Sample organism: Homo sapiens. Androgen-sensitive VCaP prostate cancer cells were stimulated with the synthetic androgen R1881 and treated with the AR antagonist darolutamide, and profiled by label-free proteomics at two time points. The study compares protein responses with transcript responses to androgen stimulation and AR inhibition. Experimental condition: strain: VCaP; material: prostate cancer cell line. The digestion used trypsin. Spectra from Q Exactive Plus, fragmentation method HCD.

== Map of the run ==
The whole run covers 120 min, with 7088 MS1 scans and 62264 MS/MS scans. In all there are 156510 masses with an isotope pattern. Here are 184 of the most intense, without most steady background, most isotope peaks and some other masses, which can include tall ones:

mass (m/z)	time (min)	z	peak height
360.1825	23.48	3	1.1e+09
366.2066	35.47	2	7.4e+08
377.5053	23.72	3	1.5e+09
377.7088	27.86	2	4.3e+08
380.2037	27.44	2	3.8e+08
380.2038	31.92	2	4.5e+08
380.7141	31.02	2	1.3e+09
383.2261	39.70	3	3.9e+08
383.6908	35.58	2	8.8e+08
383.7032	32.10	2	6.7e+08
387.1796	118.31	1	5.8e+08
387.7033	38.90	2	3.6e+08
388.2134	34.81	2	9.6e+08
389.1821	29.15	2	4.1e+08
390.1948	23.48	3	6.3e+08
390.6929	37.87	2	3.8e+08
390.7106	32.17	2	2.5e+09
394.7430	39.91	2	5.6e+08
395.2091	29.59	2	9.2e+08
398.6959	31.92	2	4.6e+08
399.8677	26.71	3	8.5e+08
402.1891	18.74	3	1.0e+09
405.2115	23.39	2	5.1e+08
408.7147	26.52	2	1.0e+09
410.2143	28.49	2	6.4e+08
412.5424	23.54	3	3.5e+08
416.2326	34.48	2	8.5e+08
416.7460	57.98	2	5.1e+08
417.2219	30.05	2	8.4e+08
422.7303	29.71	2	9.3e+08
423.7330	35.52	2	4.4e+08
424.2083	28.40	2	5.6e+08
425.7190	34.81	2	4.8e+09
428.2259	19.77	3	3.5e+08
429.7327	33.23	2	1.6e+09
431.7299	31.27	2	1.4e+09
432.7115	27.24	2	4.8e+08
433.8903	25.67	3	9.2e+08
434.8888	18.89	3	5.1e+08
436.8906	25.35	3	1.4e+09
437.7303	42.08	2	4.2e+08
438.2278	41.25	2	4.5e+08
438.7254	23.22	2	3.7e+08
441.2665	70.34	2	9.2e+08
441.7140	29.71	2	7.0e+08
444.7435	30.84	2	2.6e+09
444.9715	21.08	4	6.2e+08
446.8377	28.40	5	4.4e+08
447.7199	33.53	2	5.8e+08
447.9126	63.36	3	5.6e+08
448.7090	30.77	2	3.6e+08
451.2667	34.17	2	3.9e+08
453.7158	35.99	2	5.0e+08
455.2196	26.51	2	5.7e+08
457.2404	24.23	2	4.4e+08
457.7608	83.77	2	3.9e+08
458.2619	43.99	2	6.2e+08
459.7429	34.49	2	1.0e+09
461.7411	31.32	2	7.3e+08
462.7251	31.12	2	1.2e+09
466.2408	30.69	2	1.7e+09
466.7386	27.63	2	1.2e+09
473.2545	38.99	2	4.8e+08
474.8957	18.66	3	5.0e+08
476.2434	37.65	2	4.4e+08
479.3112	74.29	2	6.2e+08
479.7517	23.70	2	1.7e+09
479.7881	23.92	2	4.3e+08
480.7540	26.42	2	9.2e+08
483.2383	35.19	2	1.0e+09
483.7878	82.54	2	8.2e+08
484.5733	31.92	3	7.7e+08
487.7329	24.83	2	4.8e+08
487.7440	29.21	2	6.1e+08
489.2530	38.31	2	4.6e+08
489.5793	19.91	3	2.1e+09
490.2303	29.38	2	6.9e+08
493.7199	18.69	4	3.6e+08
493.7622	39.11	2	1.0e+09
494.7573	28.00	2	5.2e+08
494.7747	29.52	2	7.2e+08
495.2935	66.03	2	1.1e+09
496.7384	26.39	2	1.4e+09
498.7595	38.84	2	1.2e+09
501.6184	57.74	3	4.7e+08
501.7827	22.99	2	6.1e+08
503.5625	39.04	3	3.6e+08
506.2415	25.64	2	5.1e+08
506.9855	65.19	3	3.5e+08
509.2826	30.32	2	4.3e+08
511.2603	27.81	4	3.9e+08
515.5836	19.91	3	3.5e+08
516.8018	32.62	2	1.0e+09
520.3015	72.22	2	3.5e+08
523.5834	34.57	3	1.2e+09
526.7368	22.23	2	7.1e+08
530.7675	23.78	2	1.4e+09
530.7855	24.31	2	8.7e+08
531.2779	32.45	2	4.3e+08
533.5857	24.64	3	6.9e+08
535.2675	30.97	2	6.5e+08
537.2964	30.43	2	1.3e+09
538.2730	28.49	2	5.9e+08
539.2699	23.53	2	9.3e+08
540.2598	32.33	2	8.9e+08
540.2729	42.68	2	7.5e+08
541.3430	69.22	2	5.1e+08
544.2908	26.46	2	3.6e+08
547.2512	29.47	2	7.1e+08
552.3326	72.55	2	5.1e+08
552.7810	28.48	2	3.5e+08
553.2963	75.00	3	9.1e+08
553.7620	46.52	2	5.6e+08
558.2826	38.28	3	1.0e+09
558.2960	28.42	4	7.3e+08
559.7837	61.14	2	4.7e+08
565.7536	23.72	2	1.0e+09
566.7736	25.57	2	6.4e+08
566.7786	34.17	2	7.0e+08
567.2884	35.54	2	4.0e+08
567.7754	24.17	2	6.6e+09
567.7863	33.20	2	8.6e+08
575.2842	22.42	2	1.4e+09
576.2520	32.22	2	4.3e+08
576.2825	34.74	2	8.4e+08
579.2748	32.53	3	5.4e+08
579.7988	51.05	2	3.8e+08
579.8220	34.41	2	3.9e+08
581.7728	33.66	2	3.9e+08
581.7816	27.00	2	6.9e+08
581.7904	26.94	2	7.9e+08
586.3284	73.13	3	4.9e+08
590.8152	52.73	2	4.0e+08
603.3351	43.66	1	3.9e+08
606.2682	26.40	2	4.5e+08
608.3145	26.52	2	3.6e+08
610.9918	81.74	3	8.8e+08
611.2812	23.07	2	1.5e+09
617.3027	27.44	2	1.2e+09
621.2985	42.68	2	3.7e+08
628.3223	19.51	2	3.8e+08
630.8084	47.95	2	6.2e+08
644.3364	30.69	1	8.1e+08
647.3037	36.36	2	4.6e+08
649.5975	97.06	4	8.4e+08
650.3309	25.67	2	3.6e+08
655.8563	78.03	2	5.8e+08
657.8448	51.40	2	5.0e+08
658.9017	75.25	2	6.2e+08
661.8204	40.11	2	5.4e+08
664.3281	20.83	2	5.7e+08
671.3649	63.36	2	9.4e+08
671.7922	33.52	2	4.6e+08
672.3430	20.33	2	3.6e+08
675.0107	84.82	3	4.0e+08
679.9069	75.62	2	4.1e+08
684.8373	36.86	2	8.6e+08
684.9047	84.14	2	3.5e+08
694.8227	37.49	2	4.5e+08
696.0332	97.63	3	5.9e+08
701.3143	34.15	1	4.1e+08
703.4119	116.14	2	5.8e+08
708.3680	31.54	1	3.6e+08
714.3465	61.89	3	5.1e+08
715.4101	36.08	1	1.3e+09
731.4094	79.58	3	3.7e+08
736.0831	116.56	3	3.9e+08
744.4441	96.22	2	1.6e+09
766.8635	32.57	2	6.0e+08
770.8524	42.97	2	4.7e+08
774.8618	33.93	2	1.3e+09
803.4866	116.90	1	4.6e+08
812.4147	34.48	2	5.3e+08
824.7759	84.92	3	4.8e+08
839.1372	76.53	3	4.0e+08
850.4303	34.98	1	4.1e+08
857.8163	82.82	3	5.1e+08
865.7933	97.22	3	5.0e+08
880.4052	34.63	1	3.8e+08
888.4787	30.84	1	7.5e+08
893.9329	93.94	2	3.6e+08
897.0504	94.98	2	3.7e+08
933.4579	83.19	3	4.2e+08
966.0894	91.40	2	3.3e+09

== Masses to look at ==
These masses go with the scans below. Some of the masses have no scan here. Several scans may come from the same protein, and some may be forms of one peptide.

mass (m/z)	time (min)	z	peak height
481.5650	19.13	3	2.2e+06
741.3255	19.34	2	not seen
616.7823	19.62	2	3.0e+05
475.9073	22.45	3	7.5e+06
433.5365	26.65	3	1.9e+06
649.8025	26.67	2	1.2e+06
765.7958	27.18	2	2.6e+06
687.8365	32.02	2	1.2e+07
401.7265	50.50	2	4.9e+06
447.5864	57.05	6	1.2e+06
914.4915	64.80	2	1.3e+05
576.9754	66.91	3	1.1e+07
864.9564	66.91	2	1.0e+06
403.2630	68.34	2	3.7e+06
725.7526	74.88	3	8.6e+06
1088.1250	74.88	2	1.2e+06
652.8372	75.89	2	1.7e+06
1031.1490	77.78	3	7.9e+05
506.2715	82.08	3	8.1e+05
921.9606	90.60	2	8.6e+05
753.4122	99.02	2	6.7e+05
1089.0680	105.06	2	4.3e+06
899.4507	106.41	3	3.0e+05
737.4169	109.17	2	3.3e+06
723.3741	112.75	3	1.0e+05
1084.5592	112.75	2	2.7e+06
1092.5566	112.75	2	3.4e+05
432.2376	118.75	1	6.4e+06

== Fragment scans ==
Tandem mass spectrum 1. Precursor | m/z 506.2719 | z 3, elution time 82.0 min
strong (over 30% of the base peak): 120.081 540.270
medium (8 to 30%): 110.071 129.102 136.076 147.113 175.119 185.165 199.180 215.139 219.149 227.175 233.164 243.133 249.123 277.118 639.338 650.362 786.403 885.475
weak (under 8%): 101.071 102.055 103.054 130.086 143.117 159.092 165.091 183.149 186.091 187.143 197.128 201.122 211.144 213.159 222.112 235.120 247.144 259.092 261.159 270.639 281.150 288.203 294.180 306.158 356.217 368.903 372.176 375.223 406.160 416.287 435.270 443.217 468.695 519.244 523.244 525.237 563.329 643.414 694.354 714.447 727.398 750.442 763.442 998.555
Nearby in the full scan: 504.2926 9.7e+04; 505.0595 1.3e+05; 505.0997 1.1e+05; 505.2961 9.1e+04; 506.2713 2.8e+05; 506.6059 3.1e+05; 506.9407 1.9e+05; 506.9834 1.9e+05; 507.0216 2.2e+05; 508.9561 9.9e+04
Potential peptides:
1) FEELLVFVPHMR (99%)
Source protein: Beta-1,4-galactosyltransferase 7 (B4GALT7, Q9UBV7)
Fragment ions: y1 at 175.12, y2 at 306.16, y3 at 443.22, y3++ at 222.11, y4 at 540.27, y4++ at 270.64, y5 at 639.34, y6 at 786.40, y7 at 885.48, y8 at 998.56, b2 at 277.12, b3 at 406.16, b4 at 519.24, y4-NH3 at 523.24, a2 at 249.12, internal-LV-CO at 185.17, internal-VP at 197.13, internal-LL-CO at 199.18, internal-LV at 213.16, internal-EL-CO at 215.14, internal-VF-CO at 219.15, internal-LL at 227.18, internal-PH at 235.12, internal-EL at 243.13, internal-VF at 247.14, internal-EE at 259.09, internal-ELL at 356.22, internal-EEL at 372.18, Imm-E at 102.06, Imm-H at 110.07, Imm-F at 120.08

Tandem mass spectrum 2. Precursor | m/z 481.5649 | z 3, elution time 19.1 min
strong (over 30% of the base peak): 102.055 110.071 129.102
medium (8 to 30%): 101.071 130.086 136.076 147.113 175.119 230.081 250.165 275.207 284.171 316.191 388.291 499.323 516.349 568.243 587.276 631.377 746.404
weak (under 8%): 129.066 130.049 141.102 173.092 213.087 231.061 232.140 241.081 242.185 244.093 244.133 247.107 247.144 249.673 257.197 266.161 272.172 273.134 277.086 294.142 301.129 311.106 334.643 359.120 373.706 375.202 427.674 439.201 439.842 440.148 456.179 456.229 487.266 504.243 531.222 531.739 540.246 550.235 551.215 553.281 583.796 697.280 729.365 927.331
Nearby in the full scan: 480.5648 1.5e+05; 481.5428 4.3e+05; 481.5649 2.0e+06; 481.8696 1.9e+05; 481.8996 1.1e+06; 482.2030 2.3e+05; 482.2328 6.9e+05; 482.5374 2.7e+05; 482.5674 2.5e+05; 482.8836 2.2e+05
Potential peptides:
1) KYM[+15.9949]EEN[+0.9840]DQLKK (99%)
Source protein: B-cell receptor-associated protein 31 (BCAP31, P51572)
Fragment ions: y1 at 147.11, y2 at 275.21, y3 at 388.29, y4 at 516.35, y5 at 631.38, y5++ at 316.19, y6 at 746.40, y6++ at 373.71, b3 at 439.20, b4 at 568.24, b5 at 697.28, b7 at 927.33, y1-H2O at 129.10, y1-NH3 at 130.09, y2-H2O at 257.20, y4-NH3 at 499.32, y4-NH3++ at 250.17, b3-CH4SO at 375.20, b4-CH4SO at 504.24, b4-H2O at 550.24, b4-NH3 at 551.22, a4 at 540.25, internal-N[+0.9840]DQ at 359.12, internal-YM[+15.9949]E at 440.15, Imm-Q at 101.07, Imm-E at 102.06, Imm-Y at 136.08

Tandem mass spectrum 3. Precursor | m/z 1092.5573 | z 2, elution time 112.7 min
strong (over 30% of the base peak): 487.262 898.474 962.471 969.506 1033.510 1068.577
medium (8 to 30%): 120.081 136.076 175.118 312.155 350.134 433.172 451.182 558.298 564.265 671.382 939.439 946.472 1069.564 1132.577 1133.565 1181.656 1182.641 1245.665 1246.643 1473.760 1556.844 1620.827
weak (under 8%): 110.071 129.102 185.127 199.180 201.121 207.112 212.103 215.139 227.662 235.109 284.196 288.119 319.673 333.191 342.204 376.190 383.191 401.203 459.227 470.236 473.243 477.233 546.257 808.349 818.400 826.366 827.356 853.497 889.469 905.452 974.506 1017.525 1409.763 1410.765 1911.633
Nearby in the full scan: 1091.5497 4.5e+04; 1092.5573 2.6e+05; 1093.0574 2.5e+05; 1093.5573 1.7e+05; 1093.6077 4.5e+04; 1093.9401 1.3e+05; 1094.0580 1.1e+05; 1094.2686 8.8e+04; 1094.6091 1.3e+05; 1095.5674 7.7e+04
Potential peptides:
1) YADTLFDILVAGSM[+15.9949]LAPGGTR (99%)
Source protein: eIF5-mimic protein 1 (BZW2, Q9Y6E2)
Fragment ions: y1 at 175.12, y3 at 333.19, y5 at 487.26, y6 at 558.30, y7 at 671.38, y9 at 905.45, y10 at 962.47, y11 at 1033.51, y12 at 1132.58, y13 at 1245.67, y15 at 1473.76, y16 at 1620.83, b2 at 235.11, b3 at 350.13, b4 at 451.18, b5 at 564.27, b7 at 826.37, b8 at 939.44, y5-NH3 at 470.24, y10-CH4SO at 898.47, y11-CH4SO at 969.51, y12-CH4SO at 1068.58, y13-CH4SO at 1181.66, y15-CH4SO at 1409.76, y16-CH4SO at 1556.84, b4-H2O at 433.17, b5-H2O at 546.26, b7-H2O at 808.35, a2 at 207.11, internal-LA at 185.13, internal-PGG at 212.10, internal-TL at 215.14, internal-LVA at 284.20, internal-ADT at 288.12, internal-DIL at 342.20, internal-ADTL at 401.20, internal-DTLF at 477.23, Imm-F at 120.08, Imm-Y at 136.08, y15-CH4SO iso1 at 1410.77

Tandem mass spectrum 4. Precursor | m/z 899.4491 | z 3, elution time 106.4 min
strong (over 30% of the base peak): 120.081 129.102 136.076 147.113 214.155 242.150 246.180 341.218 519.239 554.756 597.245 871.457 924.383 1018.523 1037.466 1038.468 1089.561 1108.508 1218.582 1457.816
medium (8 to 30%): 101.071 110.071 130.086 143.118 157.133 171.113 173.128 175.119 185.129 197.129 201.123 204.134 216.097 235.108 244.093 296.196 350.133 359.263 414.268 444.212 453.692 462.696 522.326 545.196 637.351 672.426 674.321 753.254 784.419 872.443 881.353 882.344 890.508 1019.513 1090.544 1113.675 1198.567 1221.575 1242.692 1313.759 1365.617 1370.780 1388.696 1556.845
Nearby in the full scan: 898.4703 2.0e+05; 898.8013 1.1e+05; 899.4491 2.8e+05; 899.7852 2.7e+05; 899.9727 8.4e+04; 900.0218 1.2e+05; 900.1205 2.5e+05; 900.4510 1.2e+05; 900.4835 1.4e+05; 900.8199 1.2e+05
Potential peptides:
1) AMAHADPTELALSGLEAFSFDYIVK (99%)
Source protein: Gamma-tubulin complex component 2 (TUBGCP2, Q9BSJ2)
Fragment ions: y1 at 147.11, y2 at 246.18, y3 at 359.26, y4 at 522.33, y5 at 637.35, y6 at 784.42, y7 at 871.46, y8 at 1018.52, y9 at 1089.56, y10 at 1218.58, y12 at 1388.70, b6 at 597.25, b9 at 924.38, b9++ at 462.70, b10 at 1037.47, b10++ at 519.24, b11 at 1108.51, b11++ at 554.76, b12 at 1221.58, y1-H2O at 129.10, y1-NH3 at 130.09, b9-H2O++ at 453.69, b14-H2O++ at 674.32, internal-GL-CO at 143.12, internal-LA-CO at 157.13, internal-GL at 171.11, internal-LS-CO at 173.13, internal-LA at 185.13, internal-LS at 201.12, internal-FS at 235.11, internal-SFD at 350.13, Imm-H at 110.07, Imm-F at 120.08, Imm-Y at 136.08, b10 iso1 at 1038.47

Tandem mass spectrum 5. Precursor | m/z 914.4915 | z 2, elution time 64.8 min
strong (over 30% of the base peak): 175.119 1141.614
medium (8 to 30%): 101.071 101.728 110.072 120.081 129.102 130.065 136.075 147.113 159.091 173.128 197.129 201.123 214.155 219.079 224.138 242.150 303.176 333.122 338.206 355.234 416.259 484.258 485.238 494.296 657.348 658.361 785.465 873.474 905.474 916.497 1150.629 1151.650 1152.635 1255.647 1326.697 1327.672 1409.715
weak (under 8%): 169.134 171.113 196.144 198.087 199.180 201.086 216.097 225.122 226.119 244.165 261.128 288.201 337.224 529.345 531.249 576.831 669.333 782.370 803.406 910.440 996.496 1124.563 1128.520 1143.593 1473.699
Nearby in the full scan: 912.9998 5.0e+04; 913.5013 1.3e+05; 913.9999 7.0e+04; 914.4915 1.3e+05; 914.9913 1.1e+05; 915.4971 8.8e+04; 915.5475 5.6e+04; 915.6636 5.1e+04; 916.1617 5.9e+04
Potential peptides:
1) QLIM[+15.9949]ANPQMQQLIQR (90%)
Source protein: Ubiquilin-1 (UBQLN1, Q9UMX0) (or a close relative)
Fragment ions: y1 at 175.12, y2 at 303.18, y3 at 416.26, y4 at 529.35, y6 at 785.47, y7 at 916.50, y9 at 1141.61, y10 at 1255.65, y11 at 1326.70, b2 at 242.15, b3 at 355.23, b2-H2O at 224.14, b2-NH3 at 225.12, b3-H2O at 337.22, b3-NH3 at 338.21, b4-H2O at 484.26, b4-NH3 at 485.24, b6-H2O at 669.33, a1 at 101.07, a2 at 214.16, precursor-H2O++ at 905.47, internal-M[+15.9949]A at 219.08, internal-PQ at 226.12, internal-IM[+15.9949] at 261.13, internal-M[+15.9949]AN at 333.12

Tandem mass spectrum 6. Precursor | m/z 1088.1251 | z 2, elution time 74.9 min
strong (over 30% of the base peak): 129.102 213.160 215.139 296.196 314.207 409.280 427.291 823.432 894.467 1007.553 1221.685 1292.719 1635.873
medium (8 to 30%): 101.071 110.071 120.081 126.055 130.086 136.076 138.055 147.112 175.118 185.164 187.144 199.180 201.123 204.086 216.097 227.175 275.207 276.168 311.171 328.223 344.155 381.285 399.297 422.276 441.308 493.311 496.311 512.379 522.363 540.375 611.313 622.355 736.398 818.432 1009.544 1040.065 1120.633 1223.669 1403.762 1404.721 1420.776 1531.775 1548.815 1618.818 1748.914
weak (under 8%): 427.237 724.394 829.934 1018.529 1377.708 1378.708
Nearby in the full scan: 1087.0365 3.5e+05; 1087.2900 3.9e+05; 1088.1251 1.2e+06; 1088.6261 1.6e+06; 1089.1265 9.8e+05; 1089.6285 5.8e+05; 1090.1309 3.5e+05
Potential peptides:
1) LVTLISQQATLLASNEAFKK (99%)
Source protein: B-cell receptor-associated protein 31 (BCAP31, P51572)
Fragment ions: y1 at 147.11, y2 at 275.21, y3 at 422.28, y4 at 493.31, y5 at 622.36, y6 at 736.40, y7 at 823.43, y8 at 894.47, y9 at 1007.55, y10 at 1120.63, y11 at 1221.69, y12 at 1292.72, y13 at 1420.78, y15 at 1635.87, y15++ at 818.43, b2 at 213.16, b3 at 314.21, b4 at 427.29, b5 at 540.38, y1-H2O at 129.10, y1-NH3 at 130.09, y13-NH3 at 1403.76, b3-H2O at 296.20, b4-H2O at 409.28, b5-H2O at 522.36, a2 at 185.16, a4 at 399.30, a5 at 512.38, internal-TL-CO at 187.14, internal-LI-CO at 199.18, internal-VT at 201.12, internal-TL at 215.14, internal-SQ at 216.10, internal-LI at 227.18, internal-FK at 276.17, internal-TLI at 328.22, internal-SQQ at 344.16, Imm-Q at 101.07, Imm-F at 120.08

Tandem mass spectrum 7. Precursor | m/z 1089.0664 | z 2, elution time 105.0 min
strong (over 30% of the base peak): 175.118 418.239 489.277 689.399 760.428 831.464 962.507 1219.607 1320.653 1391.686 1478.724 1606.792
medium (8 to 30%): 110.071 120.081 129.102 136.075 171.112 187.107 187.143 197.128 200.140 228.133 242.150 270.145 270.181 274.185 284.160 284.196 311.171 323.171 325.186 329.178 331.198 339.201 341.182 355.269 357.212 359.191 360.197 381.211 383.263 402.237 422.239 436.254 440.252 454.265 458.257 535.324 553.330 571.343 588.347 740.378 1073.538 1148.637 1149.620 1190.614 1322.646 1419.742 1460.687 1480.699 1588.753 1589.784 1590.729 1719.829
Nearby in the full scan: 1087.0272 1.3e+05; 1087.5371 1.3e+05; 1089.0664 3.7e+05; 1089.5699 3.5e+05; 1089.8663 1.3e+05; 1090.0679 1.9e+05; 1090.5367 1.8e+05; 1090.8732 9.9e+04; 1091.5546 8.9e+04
Potential peptides:
1) GLVSTLQSATEQMAATVAGSVR (99%)
Source protein: Enhancer of mRNA-decapping protein 4 (EDC4, Q6P2E9)
Fragment ions: y1 at 175.12, y2 at 274.19, y4 at 418.24, y5 at 489.28, y6 at 588.35, y8 at 760.43, y9 at 831.46, y10 at 962.51, y12 at 1219.61, y13 at 1320.65, y14 at 1391.69, y15 at 1478.72, y16 at 1606.79, b2 at 171.11, b3 at 270.18, b4 at 357.21, b5 at 458.26, b6 at 571.34, b16 at 1589.78, y11-NH3 at 1073.54, b4-H2O at 339.20, b5-H2O at 440.25, b6-H2O at 553.33, internal-VS at 187.11, internal-VAG at 228.13, internal-LQ at 242.15

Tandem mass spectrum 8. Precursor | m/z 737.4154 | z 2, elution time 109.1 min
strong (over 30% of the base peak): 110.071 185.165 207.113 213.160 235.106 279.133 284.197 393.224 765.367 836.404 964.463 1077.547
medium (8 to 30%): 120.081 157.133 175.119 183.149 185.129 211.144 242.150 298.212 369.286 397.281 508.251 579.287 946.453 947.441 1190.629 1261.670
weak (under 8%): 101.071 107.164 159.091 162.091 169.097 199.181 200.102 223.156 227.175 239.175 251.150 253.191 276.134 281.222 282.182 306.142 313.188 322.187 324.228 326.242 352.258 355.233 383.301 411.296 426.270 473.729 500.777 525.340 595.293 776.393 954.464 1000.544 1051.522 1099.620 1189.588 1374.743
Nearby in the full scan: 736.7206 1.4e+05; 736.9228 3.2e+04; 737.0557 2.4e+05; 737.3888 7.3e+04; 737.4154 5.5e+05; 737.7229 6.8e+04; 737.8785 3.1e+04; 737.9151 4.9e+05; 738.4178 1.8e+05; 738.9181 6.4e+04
Potential peptides:
1) VLALIQAWADAFR (99%)
Source protein: TOM1-like protein 2 (TOM1L2, Q6ZVM7)
Fragment ions: y1 at 175.12, y2 at 322.19, y3 at 393.22, y4 at 508.25, y5 at 579.29, y6 at 765.37, y7 at 836.40, y8 at 964.46, y9 at 1077.55, y10 at 1190.63, y11 at 1261.67, y12 at 1374.74, b2 at 213.16, b3 at 284.20, b4 at 397.28, y8-H2O at 946.45, y8-NH3 at 947.44, y8-H2O++ at 473.73, a2 at 185.17, a4 at 369.29, internal-LA-CO at 157.13, internal-LA at 185.13, internal-LI-CO at 199.18, internal-QA at 200.10, internal-LI at 227.18, internal-IQ at 242.15, internal-LAL at 298.21, internal-IQA at 313.19, internal-LIQ at 355.23, internal-LALI at 411.30, internal-ALIQ at 426.27, Imm-Q at 101.07, Imm-F at 120.08, Imm-W at 159.09

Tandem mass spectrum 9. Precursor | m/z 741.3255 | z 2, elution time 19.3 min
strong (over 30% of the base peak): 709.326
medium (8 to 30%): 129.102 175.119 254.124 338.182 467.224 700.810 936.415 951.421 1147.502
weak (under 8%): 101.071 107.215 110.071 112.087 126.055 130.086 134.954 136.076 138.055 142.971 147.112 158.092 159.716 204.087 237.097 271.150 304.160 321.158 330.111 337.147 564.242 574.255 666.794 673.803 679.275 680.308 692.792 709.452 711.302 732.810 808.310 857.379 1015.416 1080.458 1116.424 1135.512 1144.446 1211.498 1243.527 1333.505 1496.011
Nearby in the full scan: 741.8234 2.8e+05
Potential peptides:
1) NRPM[+15.9949]QQEDEYR (99%)
Source protein: Autophagy-related protein 2 homolog B (ATG2B, Q96BY7)
Fragment ions: y1 at 175.12, y2 at 338.18, y3 at 467.22, y9 at 1211.50, b2 at 271.15, b8 at 1015.42, y1-NH3 at 158.09, y2-NH3 at 321.16, y4-H2O at 564.24, y9-CH4SO at 1147.50, b2-NH3 at 254.12, b8-CH4SO at 951.42, b10-CH4SO at 1243.53, precursor-CH4SO++ at 709.33, precursor-NH3++ at 732.81, Imm-Q at 101.07, Imm-R-NH3 at 112.09, Imm-Y at 136.08

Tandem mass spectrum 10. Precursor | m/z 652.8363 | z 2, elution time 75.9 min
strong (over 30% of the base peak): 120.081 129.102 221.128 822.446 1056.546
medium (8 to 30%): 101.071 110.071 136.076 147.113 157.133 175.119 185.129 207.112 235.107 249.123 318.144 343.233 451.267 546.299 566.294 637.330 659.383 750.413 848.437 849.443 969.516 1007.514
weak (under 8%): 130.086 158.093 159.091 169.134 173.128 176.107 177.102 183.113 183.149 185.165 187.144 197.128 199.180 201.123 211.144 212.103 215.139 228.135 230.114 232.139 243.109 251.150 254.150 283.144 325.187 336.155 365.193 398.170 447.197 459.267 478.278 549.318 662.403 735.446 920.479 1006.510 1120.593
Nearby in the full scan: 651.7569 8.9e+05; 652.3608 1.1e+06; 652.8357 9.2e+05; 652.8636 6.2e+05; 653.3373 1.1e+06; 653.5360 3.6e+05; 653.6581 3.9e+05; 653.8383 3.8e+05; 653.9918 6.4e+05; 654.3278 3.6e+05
Potential peptides:
1) TFSFYLSNIGR (99%)
Source protein: RNA polymerase II elongation factor ELL (ELL, P55199)
Fragment ions: y1 at 175.12, y2 at 232.14, y4 at 459.27, y5 at 546.30, y6 at 659.38, y7 at 822.45, y8 at 969.52, y9 at 1056.55, b2 at 249.12, b3 at 336.16, y1-NH3 at 158.09, b3-H2O at 318.14, a2 at 221.13, internal-LS-CO at 173.13, internal-LS-H2O at 183.11, internal-LS at 201.12, internal-FS-CO at 207.11, internal-NI at 228.14, internal-FS at 235.11, internal-SFY at 398.17, Imm-F at 120.08, Imm-Y at 136.08

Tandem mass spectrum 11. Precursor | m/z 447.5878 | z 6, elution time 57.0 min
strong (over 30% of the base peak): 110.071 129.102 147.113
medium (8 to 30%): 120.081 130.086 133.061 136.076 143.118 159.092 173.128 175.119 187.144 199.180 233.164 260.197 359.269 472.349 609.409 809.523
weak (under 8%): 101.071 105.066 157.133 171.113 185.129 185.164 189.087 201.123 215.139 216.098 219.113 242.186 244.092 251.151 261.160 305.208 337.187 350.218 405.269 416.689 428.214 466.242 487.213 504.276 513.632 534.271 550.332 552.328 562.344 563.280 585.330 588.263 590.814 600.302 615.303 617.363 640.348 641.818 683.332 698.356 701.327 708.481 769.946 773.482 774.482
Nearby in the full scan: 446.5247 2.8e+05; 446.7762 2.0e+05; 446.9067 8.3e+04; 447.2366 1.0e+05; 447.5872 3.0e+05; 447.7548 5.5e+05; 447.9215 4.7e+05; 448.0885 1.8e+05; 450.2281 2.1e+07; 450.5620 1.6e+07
Potential peptides:
1) ILKDQDTLSQHGIHDGLTVHLVIK (90%)
Source protein: Ubiquilin-1 (UBQLN1, Q9UMX0)
Fragment ions: y1 at 147.11, y2 at 260.20, y3 at 359.27, y4 at 472.35, y5 at 609.41, y5++ at 305.21, y6 at 708.48, y7 at 809.52, y7++ at 405.27, y14++ at 769.95, y14+++ at 513.63, y16+++ at 585.33, y1-H2O at 129.10, y1-NH3 at 130.09, y2-H2O at 242.19, a2 at 199.18, internal-GI-CO at 143.12, internal-GI at 171.11, internal-LS-CO at 173.13, internal-TL-CO at 187.14, internal-LS at 201.12, internal-TL at 215.14, internal-SQ at 216.10, internal-DQ at 244.09, internal-IH at 251.15, internal-VHL at 350.22, internal-LSQH at 466.24, internal-KDQD at 487.21, Imm-Q at 101.07, Imm-H at 110.07

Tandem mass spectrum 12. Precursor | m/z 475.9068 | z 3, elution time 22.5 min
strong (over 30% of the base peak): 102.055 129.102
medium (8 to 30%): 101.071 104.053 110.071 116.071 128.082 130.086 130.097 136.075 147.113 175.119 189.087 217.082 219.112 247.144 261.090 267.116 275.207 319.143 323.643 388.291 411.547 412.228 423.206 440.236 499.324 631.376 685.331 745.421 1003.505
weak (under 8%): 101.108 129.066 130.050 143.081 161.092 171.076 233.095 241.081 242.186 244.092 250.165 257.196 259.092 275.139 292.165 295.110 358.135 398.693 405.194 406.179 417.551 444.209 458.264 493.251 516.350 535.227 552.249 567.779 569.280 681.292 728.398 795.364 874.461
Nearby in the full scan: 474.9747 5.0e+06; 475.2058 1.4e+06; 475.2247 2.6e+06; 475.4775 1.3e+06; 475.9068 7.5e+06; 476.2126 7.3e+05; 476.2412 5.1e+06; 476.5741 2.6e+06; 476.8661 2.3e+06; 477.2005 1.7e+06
Relative to scan 2, this peptide measures about 16.97 Da lighter. Shared peaks include scan 2's y1, y2, y3, y4 and y5.
Potential peptides:
1) KYMEENDQLKK (99%)
Source protein: B-cell receptor-associated protein 31 (BCAP31, P51572)
Fragment ions: y1 at 147.11, y2 at 275.21, y3 at 388.29, y4 at 516.35, y5 at 631.38, y6 at 745.42, y7 at 874.46, y8 at 1003.51, y9++ at 567.78, b2 at 292.17, b3 at 423.21, b4 at 552.25, b5 at 681.29, y1-H2O at 129.10, y1-NH3 at 130.09, y2-H2O at 257.20, y4-NH3 at 499.32, y4-NH3++ at 250.17, y6-NH3 at 728.40, y8-H2O++ at 493.25, b2-NH3 at 275.14, b3-H2O at 405.19, b3-NH3 at 406.18, b4-NH3 at 535.23, a1 at 101.11, internal-NDQ at 358.14, Imm-Q at 101.07, Imm-E at 102.06, Imm-M at 104.05, Imm-Y at 136.08

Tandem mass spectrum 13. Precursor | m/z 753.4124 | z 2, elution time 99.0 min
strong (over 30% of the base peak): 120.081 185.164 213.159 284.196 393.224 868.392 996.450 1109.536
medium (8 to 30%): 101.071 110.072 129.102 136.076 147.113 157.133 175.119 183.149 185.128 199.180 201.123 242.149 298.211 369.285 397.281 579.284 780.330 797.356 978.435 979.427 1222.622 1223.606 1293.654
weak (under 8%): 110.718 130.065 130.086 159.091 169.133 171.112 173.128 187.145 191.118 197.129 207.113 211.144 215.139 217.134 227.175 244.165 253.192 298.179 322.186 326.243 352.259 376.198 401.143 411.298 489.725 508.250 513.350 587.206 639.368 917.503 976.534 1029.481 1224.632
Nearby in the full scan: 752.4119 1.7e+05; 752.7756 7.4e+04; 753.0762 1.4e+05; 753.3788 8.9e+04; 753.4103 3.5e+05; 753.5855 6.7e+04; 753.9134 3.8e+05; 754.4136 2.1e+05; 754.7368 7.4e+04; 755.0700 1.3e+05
Compared with scan 8, this peptide measures about 31.99 Da heavier. Shared peaks include that scan's b2, b3, b4, y1, y2, y3, y4 and y5. Shifted by that mass: scan 8's y6 to 797.36, y7 to 868.39, y8 to 996.45, y9 to 1109.54, y10 to 1222.62.
Potential peptides:
1) VLALIQAW[+31.9898]ADAFR (90%)
Source protein: TOM1-like protein 2 (TOM1L2, Q6ZVM7)
Fragment ions: y1 at 175.12, y2 at 322.19, y3 at 393.22, y4 at 508.25, y5 at 579.28, y6 at 797.36, y7 at 868.39, y8 at 996.45, y9 at 1109.54, y10 at 1222.62, y11 at 1293.65, b2 at 213.16, b3 at 284.20, b4 at 397.28, y3-NH3 at 376.20, y6-NH3 at 780.33, y8-H2O at 978.44, y8-NH3 at 979.43, y8-H2O++ at 489.73, a2 at 185.16, a4 at 369.29, internal-LA-CO at 157.13, internal-LA at 185.13, internal-LI-CO at 199.18, internal-LI at 227.18, internal-IQ at 242.15, internal-LAL at 298.21, internal-LALI at 411.30, Imm-Q at 101.07, Imm-F at 120.08, Imm-W at 159.09

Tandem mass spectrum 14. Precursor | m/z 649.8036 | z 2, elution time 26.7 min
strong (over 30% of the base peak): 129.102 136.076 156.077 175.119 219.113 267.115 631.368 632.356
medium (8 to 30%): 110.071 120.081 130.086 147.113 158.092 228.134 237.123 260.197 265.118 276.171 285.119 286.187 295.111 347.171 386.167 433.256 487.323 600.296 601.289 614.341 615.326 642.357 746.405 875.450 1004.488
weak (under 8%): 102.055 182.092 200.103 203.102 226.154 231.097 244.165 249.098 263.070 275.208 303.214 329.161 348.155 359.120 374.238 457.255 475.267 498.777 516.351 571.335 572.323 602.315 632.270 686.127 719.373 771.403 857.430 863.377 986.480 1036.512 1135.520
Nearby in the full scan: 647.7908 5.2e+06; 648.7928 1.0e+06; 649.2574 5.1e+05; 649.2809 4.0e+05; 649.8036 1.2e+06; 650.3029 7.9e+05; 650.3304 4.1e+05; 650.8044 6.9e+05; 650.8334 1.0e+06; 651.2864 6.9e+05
Compared with scan 12, the neutral mass is about 127.11 Da lighter. Shared peaks include scan 12's y1, y2 and y4.
Potential peptides:
1) YMEEN[+0.9840]DQLKK (98%)
Source protein: B-cell receptor-associated protein 31 (BCAP31, P51572)
Fragment ions: y1 at 147.11, y2 at 275.21, y4 at 516.35, y6 at 746.41, y7 at 875.45, y8 at 1004.49, y9 at 1135.52, b2 at 295.11, y1-H2O at 129.10, y1-NH3 at 130.09, y7-H2O at 857.43, y8-H2O at 986.48, a2 at 267.12, internal-N[+0.9840]DQ at 359.12, Imm-E at 102.06, Imm-Y at 136.08

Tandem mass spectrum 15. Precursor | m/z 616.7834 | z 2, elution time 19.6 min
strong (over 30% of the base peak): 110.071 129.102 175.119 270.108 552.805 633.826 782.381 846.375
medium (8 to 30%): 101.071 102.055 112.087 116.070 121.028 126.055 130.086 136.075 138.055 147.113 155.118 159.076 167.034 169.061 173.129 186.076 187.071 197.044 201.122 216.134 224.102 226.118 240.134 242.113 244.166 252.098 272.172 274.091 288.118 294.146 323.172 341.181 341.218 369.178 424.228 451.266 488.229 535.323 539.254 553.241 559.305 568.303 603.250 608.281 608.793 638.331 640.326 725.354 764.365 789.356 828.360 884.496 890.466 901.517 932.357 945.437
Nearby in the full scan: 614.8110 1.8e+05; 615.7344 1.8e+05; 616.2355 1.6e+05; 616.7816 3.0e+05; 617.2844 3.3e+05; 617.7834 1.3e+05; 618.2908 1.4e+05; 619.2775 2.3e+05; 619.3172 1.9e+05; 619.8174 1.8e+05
Potential peptides:
1) EGTVGSVDGHM[+15.9949]K (99%)
Source protein: DNA-directed RNA polymerase III subunit RPC6 (POLR3F, Q9H1D9)
Fragment ions: y1 at 147.11, y2 at 294.15, y4 at 488.23, y5 at 603.25, y7 at 789.36, y8 at 846.38, y9 at 945.44, b2 at 187.07, b3 at 288.12, y1-H2O at 129.10, y1-NH3 at 130.09, y4-CH4SO at 424.23, y5-CH4SO at 539.25, y7-CH4SO at 725.35, y8-CH4SO at 782.38, y8-H2O at 828.36, b2-H2O at 169.06, b3-H2O at 270.11, b4-H2O at 369.18, a1 at 102.06, a2 at 159.08, Imm-H at 110.07

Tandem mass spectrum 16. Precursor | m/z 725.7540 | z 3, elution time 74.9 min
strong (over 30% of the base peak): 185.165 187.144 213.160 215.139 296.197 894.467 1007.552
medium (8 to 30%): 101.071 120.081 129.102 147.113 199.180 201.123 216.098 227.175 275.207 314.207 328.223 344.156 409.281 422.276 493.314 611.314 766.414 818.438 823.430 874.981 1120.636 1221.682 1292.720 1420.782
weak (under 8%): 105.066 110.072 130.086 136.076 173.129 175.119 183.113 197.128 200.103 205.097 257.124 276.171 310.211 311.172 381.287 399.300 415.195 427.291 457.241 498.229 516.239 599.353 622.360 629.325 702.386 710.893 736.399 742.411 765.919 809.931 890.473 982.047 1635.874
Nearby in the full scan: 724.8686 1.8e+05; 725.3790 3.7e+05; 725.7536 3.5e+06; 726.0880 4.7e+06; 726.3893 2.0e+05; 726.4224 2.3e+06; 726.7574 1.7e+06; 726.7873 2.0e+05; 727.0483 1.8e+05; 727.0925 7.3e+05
Same neutral mass as scan 6, at another charge and at about the same time. Shared peaks include scan 6's y8, y9, y10, y11, y12, y13, y15 and y15++.
Potential peptides:
1) LVTLISQQATLLASNEAFKK (99%)
Source protein: B-cell receptor-associated protein 31 (BCAP31, P51572)
Fragment ions: y1 at 147.11, y2 at 275.21, y3 at 422.28, y4 at 493.31, y5 at 622.36, y6 at 736.40, y7 at 823.43, y8 at 894.47, y9 at 1007.55, y10 at 1120.64, y11 at 1221.68, y12 at 1292.72, y13 at 1420.78, y13++ at 710.89, y15 at 1635.87, y15++ at 818.44, y16++ at 874.98, y18++ at 982.05, b2 at 213.16, b3 at 314.21, b4 at 427.29, y1-H2O at 129.10, y1-NH3 at 130.09, y13-NH3++ at 702.39, y14-H2O++ at 765.92, y14-NH3++ at 766.41, y15-NH3++ at 809.93, b3-H2O at 296.20, b4-H2O at 409.28, a2 at 185.17, internal-VT-CO at 173.13, internal-VT-H2O at 183.11, internal-TL-CO at 187.14, internal-TL-H2O at 197.13, internal-LI-CO at 199.18, internal-QA at 200.10, internal-VT at 201.12, internal-TL at 215.14, internal-SQ at 216.10, internal-LI at 227.18, internal-QQ at 257.12, internal-FK at 276.17, internal-TLI-H2O at 310.21, internal-TLI at 328.22, internal-SQQ at 344.16, internal-SQQA at 415.20, internal-ISQQ at 457.24, Imm-Q at 101.07, Imm-F at 120.08

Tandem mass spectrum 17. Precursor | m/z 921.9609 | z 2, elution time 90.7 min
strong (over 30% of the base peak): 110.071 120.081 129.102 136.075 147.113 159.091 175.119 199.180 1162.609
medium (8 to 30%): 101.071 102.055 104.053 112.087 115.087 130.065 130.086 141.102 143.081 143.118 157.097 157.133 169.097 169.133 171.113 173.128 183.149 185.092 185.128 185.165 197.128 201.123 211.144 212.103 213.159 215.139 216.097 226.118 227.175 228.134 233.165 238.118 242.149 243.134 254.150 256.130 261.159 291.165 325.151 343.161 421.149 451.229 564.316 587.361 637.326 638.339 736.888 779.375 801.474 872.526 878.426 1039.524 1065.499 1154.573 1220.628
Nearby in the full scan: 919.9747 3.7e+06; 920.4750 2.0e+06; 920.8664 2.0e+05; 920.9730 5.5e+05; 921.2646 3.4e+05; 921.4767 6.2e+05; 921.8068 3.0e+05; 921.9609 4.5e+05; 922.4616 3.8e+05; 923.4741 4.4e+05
Potential peptides:
1) M[+15.9949]SWFLPTVLDTGQGFK (60%)
2) none of these (40%)
Source protein: Transmembrane protein 168 (TMEM168, Q9H0V1), if the peptide is right
Fragment ions: y1 at 147.11, y6 at 637.33, y11 at 1162.61, y12++ at 638.34, b3 at 421.15, y1-H2O at 129.10, y1-NH3 at 130.09, Imm-Q at 101.07, Imm-M at 104.05, Imm-F at 120.08, Imm-W at 159.09

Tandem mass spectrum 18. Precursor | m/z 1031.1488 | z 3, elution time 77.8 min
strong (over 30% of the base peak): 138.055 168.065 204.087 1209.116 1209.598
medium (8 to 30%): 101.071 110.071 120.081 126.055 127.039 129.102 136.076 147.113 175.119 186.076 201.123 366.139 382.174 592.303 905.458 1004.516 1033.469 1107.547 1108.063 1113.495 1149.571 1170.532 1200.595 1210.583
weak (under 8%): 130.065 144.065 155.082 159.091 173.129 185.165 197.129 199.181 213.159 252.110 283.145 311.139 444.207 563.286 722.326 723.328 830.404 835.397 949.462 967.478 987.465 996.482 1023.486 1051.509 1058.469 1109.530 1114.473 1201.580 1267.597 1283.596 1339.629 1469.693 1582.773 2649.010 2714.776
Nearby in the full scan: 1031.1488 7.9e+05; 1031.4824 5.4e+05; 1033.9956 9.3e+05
Potential peptides:
1) LSQDFMILWLHGENGTGPAK with an N-glycan of about 876 Da, composition not settled, taking the precursor as the M+1 isotope peak (90%)
Source protein: NHL repeat-containing protein 3 (NHLRC3, Q5JS37)
Fragment ions: y1 at 147.11, y9 at 830.40, y10 at 967.48, b2 at 201.12, b4 at 444.21, b6 at 722.33, b7 at 835.40, y1-H2O at 129.10, y10-H2O at 949.46, a2 at 173.13, HexNAc fragment oxonium at 138.06, HexNAc fragment oxonium at 144.07, HexNAc-2H2O oxonium at 168.07, HexNAc-H2O oxonium at 186.08, HexNAc oxonium at 204.09, HexHexNAc oxonium at 366.14, Y0++ at 1107.55, Y1++ at 1209.12, internal-GP at 155.08, Imm-Q at 101.07, Imm-H at 110.07, Imm-F at 120.08, Imm-W at 159.09

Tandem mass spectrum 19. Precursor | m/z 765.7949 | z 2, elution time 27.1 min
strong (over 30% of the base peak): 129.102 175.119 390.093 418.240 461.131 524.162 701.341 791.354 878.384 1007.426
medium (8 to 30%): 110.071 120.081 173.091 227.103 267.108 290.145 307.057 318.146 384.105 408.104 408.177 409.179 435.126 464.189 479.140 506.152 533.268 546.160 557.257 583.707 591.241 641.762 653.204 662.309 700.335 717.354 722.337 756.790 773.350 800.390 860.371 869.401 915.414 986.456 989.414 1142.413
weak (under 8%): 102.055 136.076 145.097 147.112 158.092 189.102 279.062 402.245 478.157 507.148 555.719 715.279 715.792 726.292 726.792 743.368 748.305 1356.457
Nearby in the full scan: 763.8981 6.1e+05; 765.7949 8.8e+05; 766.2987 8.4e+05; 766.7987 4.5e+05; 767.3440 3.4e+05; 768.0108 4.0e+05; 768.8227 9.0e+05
Potential peptides: no peptide assigned

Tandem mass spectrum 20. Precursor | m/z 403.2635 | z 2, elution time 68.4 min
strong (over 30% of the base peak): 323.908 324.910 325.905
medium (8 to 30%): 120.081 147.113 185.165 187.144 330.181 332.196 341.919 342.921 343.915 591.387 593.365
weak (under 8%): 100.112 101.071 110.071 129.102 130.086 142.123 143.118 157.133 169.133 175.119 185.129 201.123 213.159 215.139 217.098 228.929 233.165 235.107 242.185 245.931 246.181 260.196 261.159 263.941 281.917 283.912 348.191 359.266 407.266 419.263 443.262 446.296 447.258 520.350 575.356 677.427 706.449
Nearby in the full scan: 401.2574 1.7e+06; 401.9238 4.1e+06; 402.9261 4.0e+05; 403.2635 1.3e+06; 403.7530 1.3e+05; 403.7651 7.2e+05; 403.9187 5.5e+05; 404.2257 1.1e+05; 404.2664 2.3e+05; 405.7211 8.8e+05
Potential peptides:
1) VLFSLVK (99%)
Source protein: Cullin-7 (CUL7, Q14999)
Fragment ions: y1 at 147.11, y2 at 246.18, y3 at 359.27, y4 at 446.30, y5 at 593.37, y6 at 706.45, b2 at 213.16, b4 at 447.26, y1-H2O at 129.10, y1-NH3 at 130.09, y4-NH3++ at 215.14, y5-H2O at 575.36, a2 at 185.17, a4 at 419.26, Imm-F at 120.08

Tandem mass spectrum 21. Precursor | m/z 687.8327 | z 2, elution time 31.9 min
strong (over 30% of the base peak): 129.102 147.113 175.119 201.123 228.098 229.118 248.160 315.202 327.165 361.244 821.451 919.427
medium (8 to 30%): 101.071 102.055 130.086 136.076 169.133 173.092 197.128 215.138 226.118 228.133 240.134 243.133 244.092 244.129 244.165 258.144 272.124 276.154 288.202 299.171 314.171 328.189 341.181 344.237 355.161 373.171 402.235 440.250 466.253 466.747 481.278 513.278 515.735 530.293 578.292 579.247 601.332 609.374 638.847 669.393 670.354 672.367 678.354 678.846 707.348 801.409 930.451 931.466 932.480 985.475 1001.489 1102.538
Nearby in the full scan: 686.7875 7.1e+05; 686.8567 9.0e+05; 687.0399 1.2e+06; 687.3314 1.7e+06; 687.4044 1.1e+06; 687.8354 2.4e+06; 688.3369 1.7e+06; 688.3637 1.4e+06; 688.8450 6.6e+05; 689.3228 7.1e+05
Potential peptides: not identified
Part of the spectrum fits: GDVTAEEAAGASPAK (2+), giving y1 at 147.11, b3 at 272.12, y3 at 315.20, b4 at 373.17, y4 at 402.24, y6 at 530.29, y7 at 601.33, y8 at 672.37, y9 at 801.41, y10 at 930.45, y11 at 1001.49, y12 at 1102.54

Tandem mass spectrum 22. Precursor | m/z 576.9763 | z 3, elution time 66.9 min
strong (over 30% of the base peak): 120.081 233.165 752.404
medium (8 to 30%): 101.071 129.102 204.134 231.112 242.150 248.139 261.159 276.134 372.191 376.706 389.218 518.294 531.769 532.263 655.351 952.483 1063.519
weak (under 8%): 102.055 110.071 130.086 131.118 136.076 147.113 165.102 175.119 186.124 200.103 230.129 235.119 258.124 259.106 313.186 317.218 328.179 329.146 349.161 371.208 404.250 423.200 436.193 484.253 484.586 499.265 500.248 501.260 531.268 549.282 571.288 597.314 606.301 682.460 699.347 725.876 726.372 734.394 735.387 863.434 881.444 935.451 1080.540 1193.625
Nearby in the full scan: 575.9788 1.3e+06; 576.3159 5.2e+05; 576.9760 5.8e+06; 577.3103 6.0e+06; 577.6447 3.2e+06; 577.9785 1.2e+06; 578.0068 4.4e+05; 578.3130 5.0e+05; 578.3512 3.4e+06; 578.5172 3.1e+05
Potential peptides:
1) LFQFLQAEPHNSLGK (99%)
Source protein: Enhancer of mRNA-decapping protein 4 (EDC4, Q6P2E9)
Fragment ions: y1 at 147.11, y2 at 204.13, y3 at 317.22, y4 at 404.25, y5 at 518.29, y6 at 655.35, y6++ at 328.18, y7 at 752.40, y7++ at 376.71, y8 at 881.44, y9 at 952.48, y10 at 1080.54, y11 at 1193.63, y11++ at 597.31, b2 at 261.16, b3 at 389.22, y1-H2O at 129.10, y1-NH3 at 130.09, y2-H2O at 186.12, y7-H2O at 734.39, y8-H2O at 863.43, y9-NH3 at 935.45, y10-NH3 at 1063.52, y10-H2O++ at 531.77, y10-NH3++ at 532.26, y13-H2O++ at 725.88, y13-NH3++ at 726.37, b3-H2O at 371.21, b3-NH3 at 372.19, a2 at 233.17, internal-QA at 200.10, internal-PH at 235.12, internal-LQ at 242.15, internal-FQ-CO at 248.14, internal-FQ at 276.13, internal-LQA at 313.19, internal-QAE at 329.15, internal-PHN at 349.16, internal-FQF at 423.20, internal-PHNS at 436.19, internal-PHNSLG at 606.30, Imm-Q at 101.07, Imm-E at 102.06, Imm-H at 110.07, Imm-F at 120.08

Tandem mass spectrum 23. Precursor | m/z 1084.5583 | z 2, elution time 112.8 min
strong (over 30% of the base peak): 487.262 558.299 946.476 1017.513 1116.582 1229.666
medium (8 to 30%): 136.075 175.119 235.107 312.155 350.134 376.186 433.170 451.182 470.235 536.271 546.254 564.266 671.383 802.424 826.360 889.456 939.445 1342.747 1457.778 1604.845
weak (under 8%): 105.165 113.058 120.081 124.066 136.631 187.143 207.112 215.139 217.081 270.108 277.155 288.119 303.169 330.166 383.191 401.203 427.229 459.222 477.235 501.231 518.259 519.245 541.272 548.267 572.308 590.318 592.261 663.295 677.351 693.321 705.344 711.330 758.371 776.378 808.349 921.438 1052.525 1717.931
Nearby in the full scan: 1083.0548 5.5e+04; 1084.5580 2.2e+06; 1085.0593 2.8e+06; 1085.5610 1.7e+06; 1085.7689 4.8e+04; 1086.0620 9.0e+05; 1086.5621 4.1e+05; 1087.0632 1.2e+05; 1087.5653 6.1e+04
Compared with scan 3, this peptide measures about 16.00 Da lighter. Recurring here: that scan's b4, b5, b7, b8, y1, y5, y6 and y7. Shifted by that mass: scan 3's y9 to 889.46, y10 to 946.48, y11 to 1017.51, y12 to 1116.58, y13 to 1229.67.
Potential peptides:
1) YADTLFDILVAGSMLAPGGTR (99%)
Source protein: eIF5-mimic protein 1 (BZW2, Q9Y6E2)
Fragment ions: y1 at 175.12, y5 at 487.26, y6 at 558.30, y7 at 671.38, y8 at 802.42, y9 at 889.46, y10 at 946.48, y11 at 1017.51, y12 at 1116.58, y13 at 1229.67, y14 at 1342.75, y15 at 1457.78, y16 at 1604.85, y17 at 1717.93, b2 at 235.11, b3 at 350.13, b4 at 451.18, b5 at 564.27, b6 at 711.33, b7 at 826.36, b8 at 939.45, b9 at 1052.53, y5-NH3 at 470.24, y6-NH3 at 541.27, b4-H2O at 433.17, b5-H2O at 546.25, b6-H2O at 693.32, b7-H2O at 808.35, b8-H2O at 921.44, a2 at 207.11, a5 at 536.27, internal-TL-CO at 187.14, internal-TL at 215.14, internal-DT at 217.08, internal-ADT-H2O at 270.11, internal-ADT at 288.12, internal-DTL-H2O at 312.16, internal-DTL at 330.17, internal-LFD at 376.19, internal-ADTL at 401.20, internal-DTLF at 477.24, Imm-F at 120.08, Imm-Y at 136.08

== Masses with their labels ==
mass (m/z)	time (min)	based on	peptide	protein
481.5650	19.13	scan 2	KYM[+15.9949]EEN[+0.9840]DQLKK	BCAP31
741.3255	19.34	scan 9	NRPM[+15.9949]QQEDEYR	ATG2B
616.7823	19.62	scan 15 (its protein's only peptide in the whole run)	EGTVGSVDGHM[+15.9949]K	POLR3F (rests on one peptide)
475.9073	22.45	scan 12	KYMEENDQLKK	BCAP31
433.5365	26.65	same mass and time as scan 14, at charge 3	YMEEN[+0.9840]DQLKK	BCAP31
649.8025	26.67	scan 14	YMEEN[+0.9840]DQLKK	BCAP31
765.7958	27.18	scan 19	unlabelled	-
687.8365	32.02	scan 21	unlabelled	-
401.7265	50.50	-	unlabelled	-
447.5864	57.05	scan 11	ILKDQDTLSQHGIHDGLTVHLVIK	UBQLN1
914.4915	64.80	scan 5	QLIM[+15.9949]ANPQMQQLIQR	UBQLN1 (or a close relative)
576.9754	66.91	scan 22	LFQFLQAEPHNSLGK	EDC4
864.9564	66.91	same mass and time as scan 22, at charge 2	LFQFLQAEPHNSLGK	EDC4
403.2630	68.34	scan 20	VLFSLVK	CUL7
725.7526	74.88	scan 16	LVTLISQQATLLASNEAFKK	BCAP31
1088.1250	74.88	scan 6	LVTLISQQATLLASNEAFKK	BCAP31
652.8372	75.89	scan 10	TFSFYLSNIGR	ELL
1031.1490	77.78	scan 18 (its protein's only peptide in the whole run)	LSQDFMILWLHGENGTGPAK carrying about 876 Da of N-glycan of unsettled composition, taking the precursor as the M+1 isotope peak	NHLRC3 (rests on one peptide)
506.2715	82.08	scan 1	FEELLVFVPHMR	B4GALT7
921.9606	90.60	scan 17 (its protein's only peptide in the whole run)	M[+15.9949]SWFLPTVLDTGQGFK (uncertain)	TMEM168, if the peptide is right (rests on one peptide)
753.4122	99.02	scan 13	VLALIQAW[+31.9898]ADAFR	TOM1L2
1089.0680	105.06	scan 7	GLVSTLQSATEQMAATVAGSVR	EDC4
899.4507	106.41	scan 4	AMAHADPTELALSGLEAFSFDYIVK	TUBGCP2
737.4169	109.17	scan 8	VLALIQAWADAFR	TOM1L2
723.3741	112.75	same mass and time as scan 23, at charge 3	YADTLFDILVAGSMLAPGGTR	BZW2
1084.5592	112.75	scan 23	YADTLFDILVAGSMLAPGGTR	BZW2
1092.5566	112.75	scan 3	YADTLFDILVAGSM[+15.9949]LAPGGTR	BZW2
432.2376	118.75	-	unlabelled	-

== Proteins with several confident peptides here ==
- Scans 2, 6, 12, 14 and 16: 3 peptides of B-cell receptor-associated protein 31 (BCAP31, P51572). These scans cover residues 119-138 and 149-159 of its 246 residues.
- Scans 5 and 11: 2 peptides of Ubiquilin-1 (UBQLN1, Q9UMX0). These scans cover residues 84-107 and 207-221 of its 589 residues. 1 of the peptides could also come from a close relative.
- Scans 7 and 22: 2 peptides of Enhancer of mRNA-decapping protein 4 (EDC4, Q6P2E9). These scans cover residues 1176-1197 and 1369-1383 of its 1401 residues.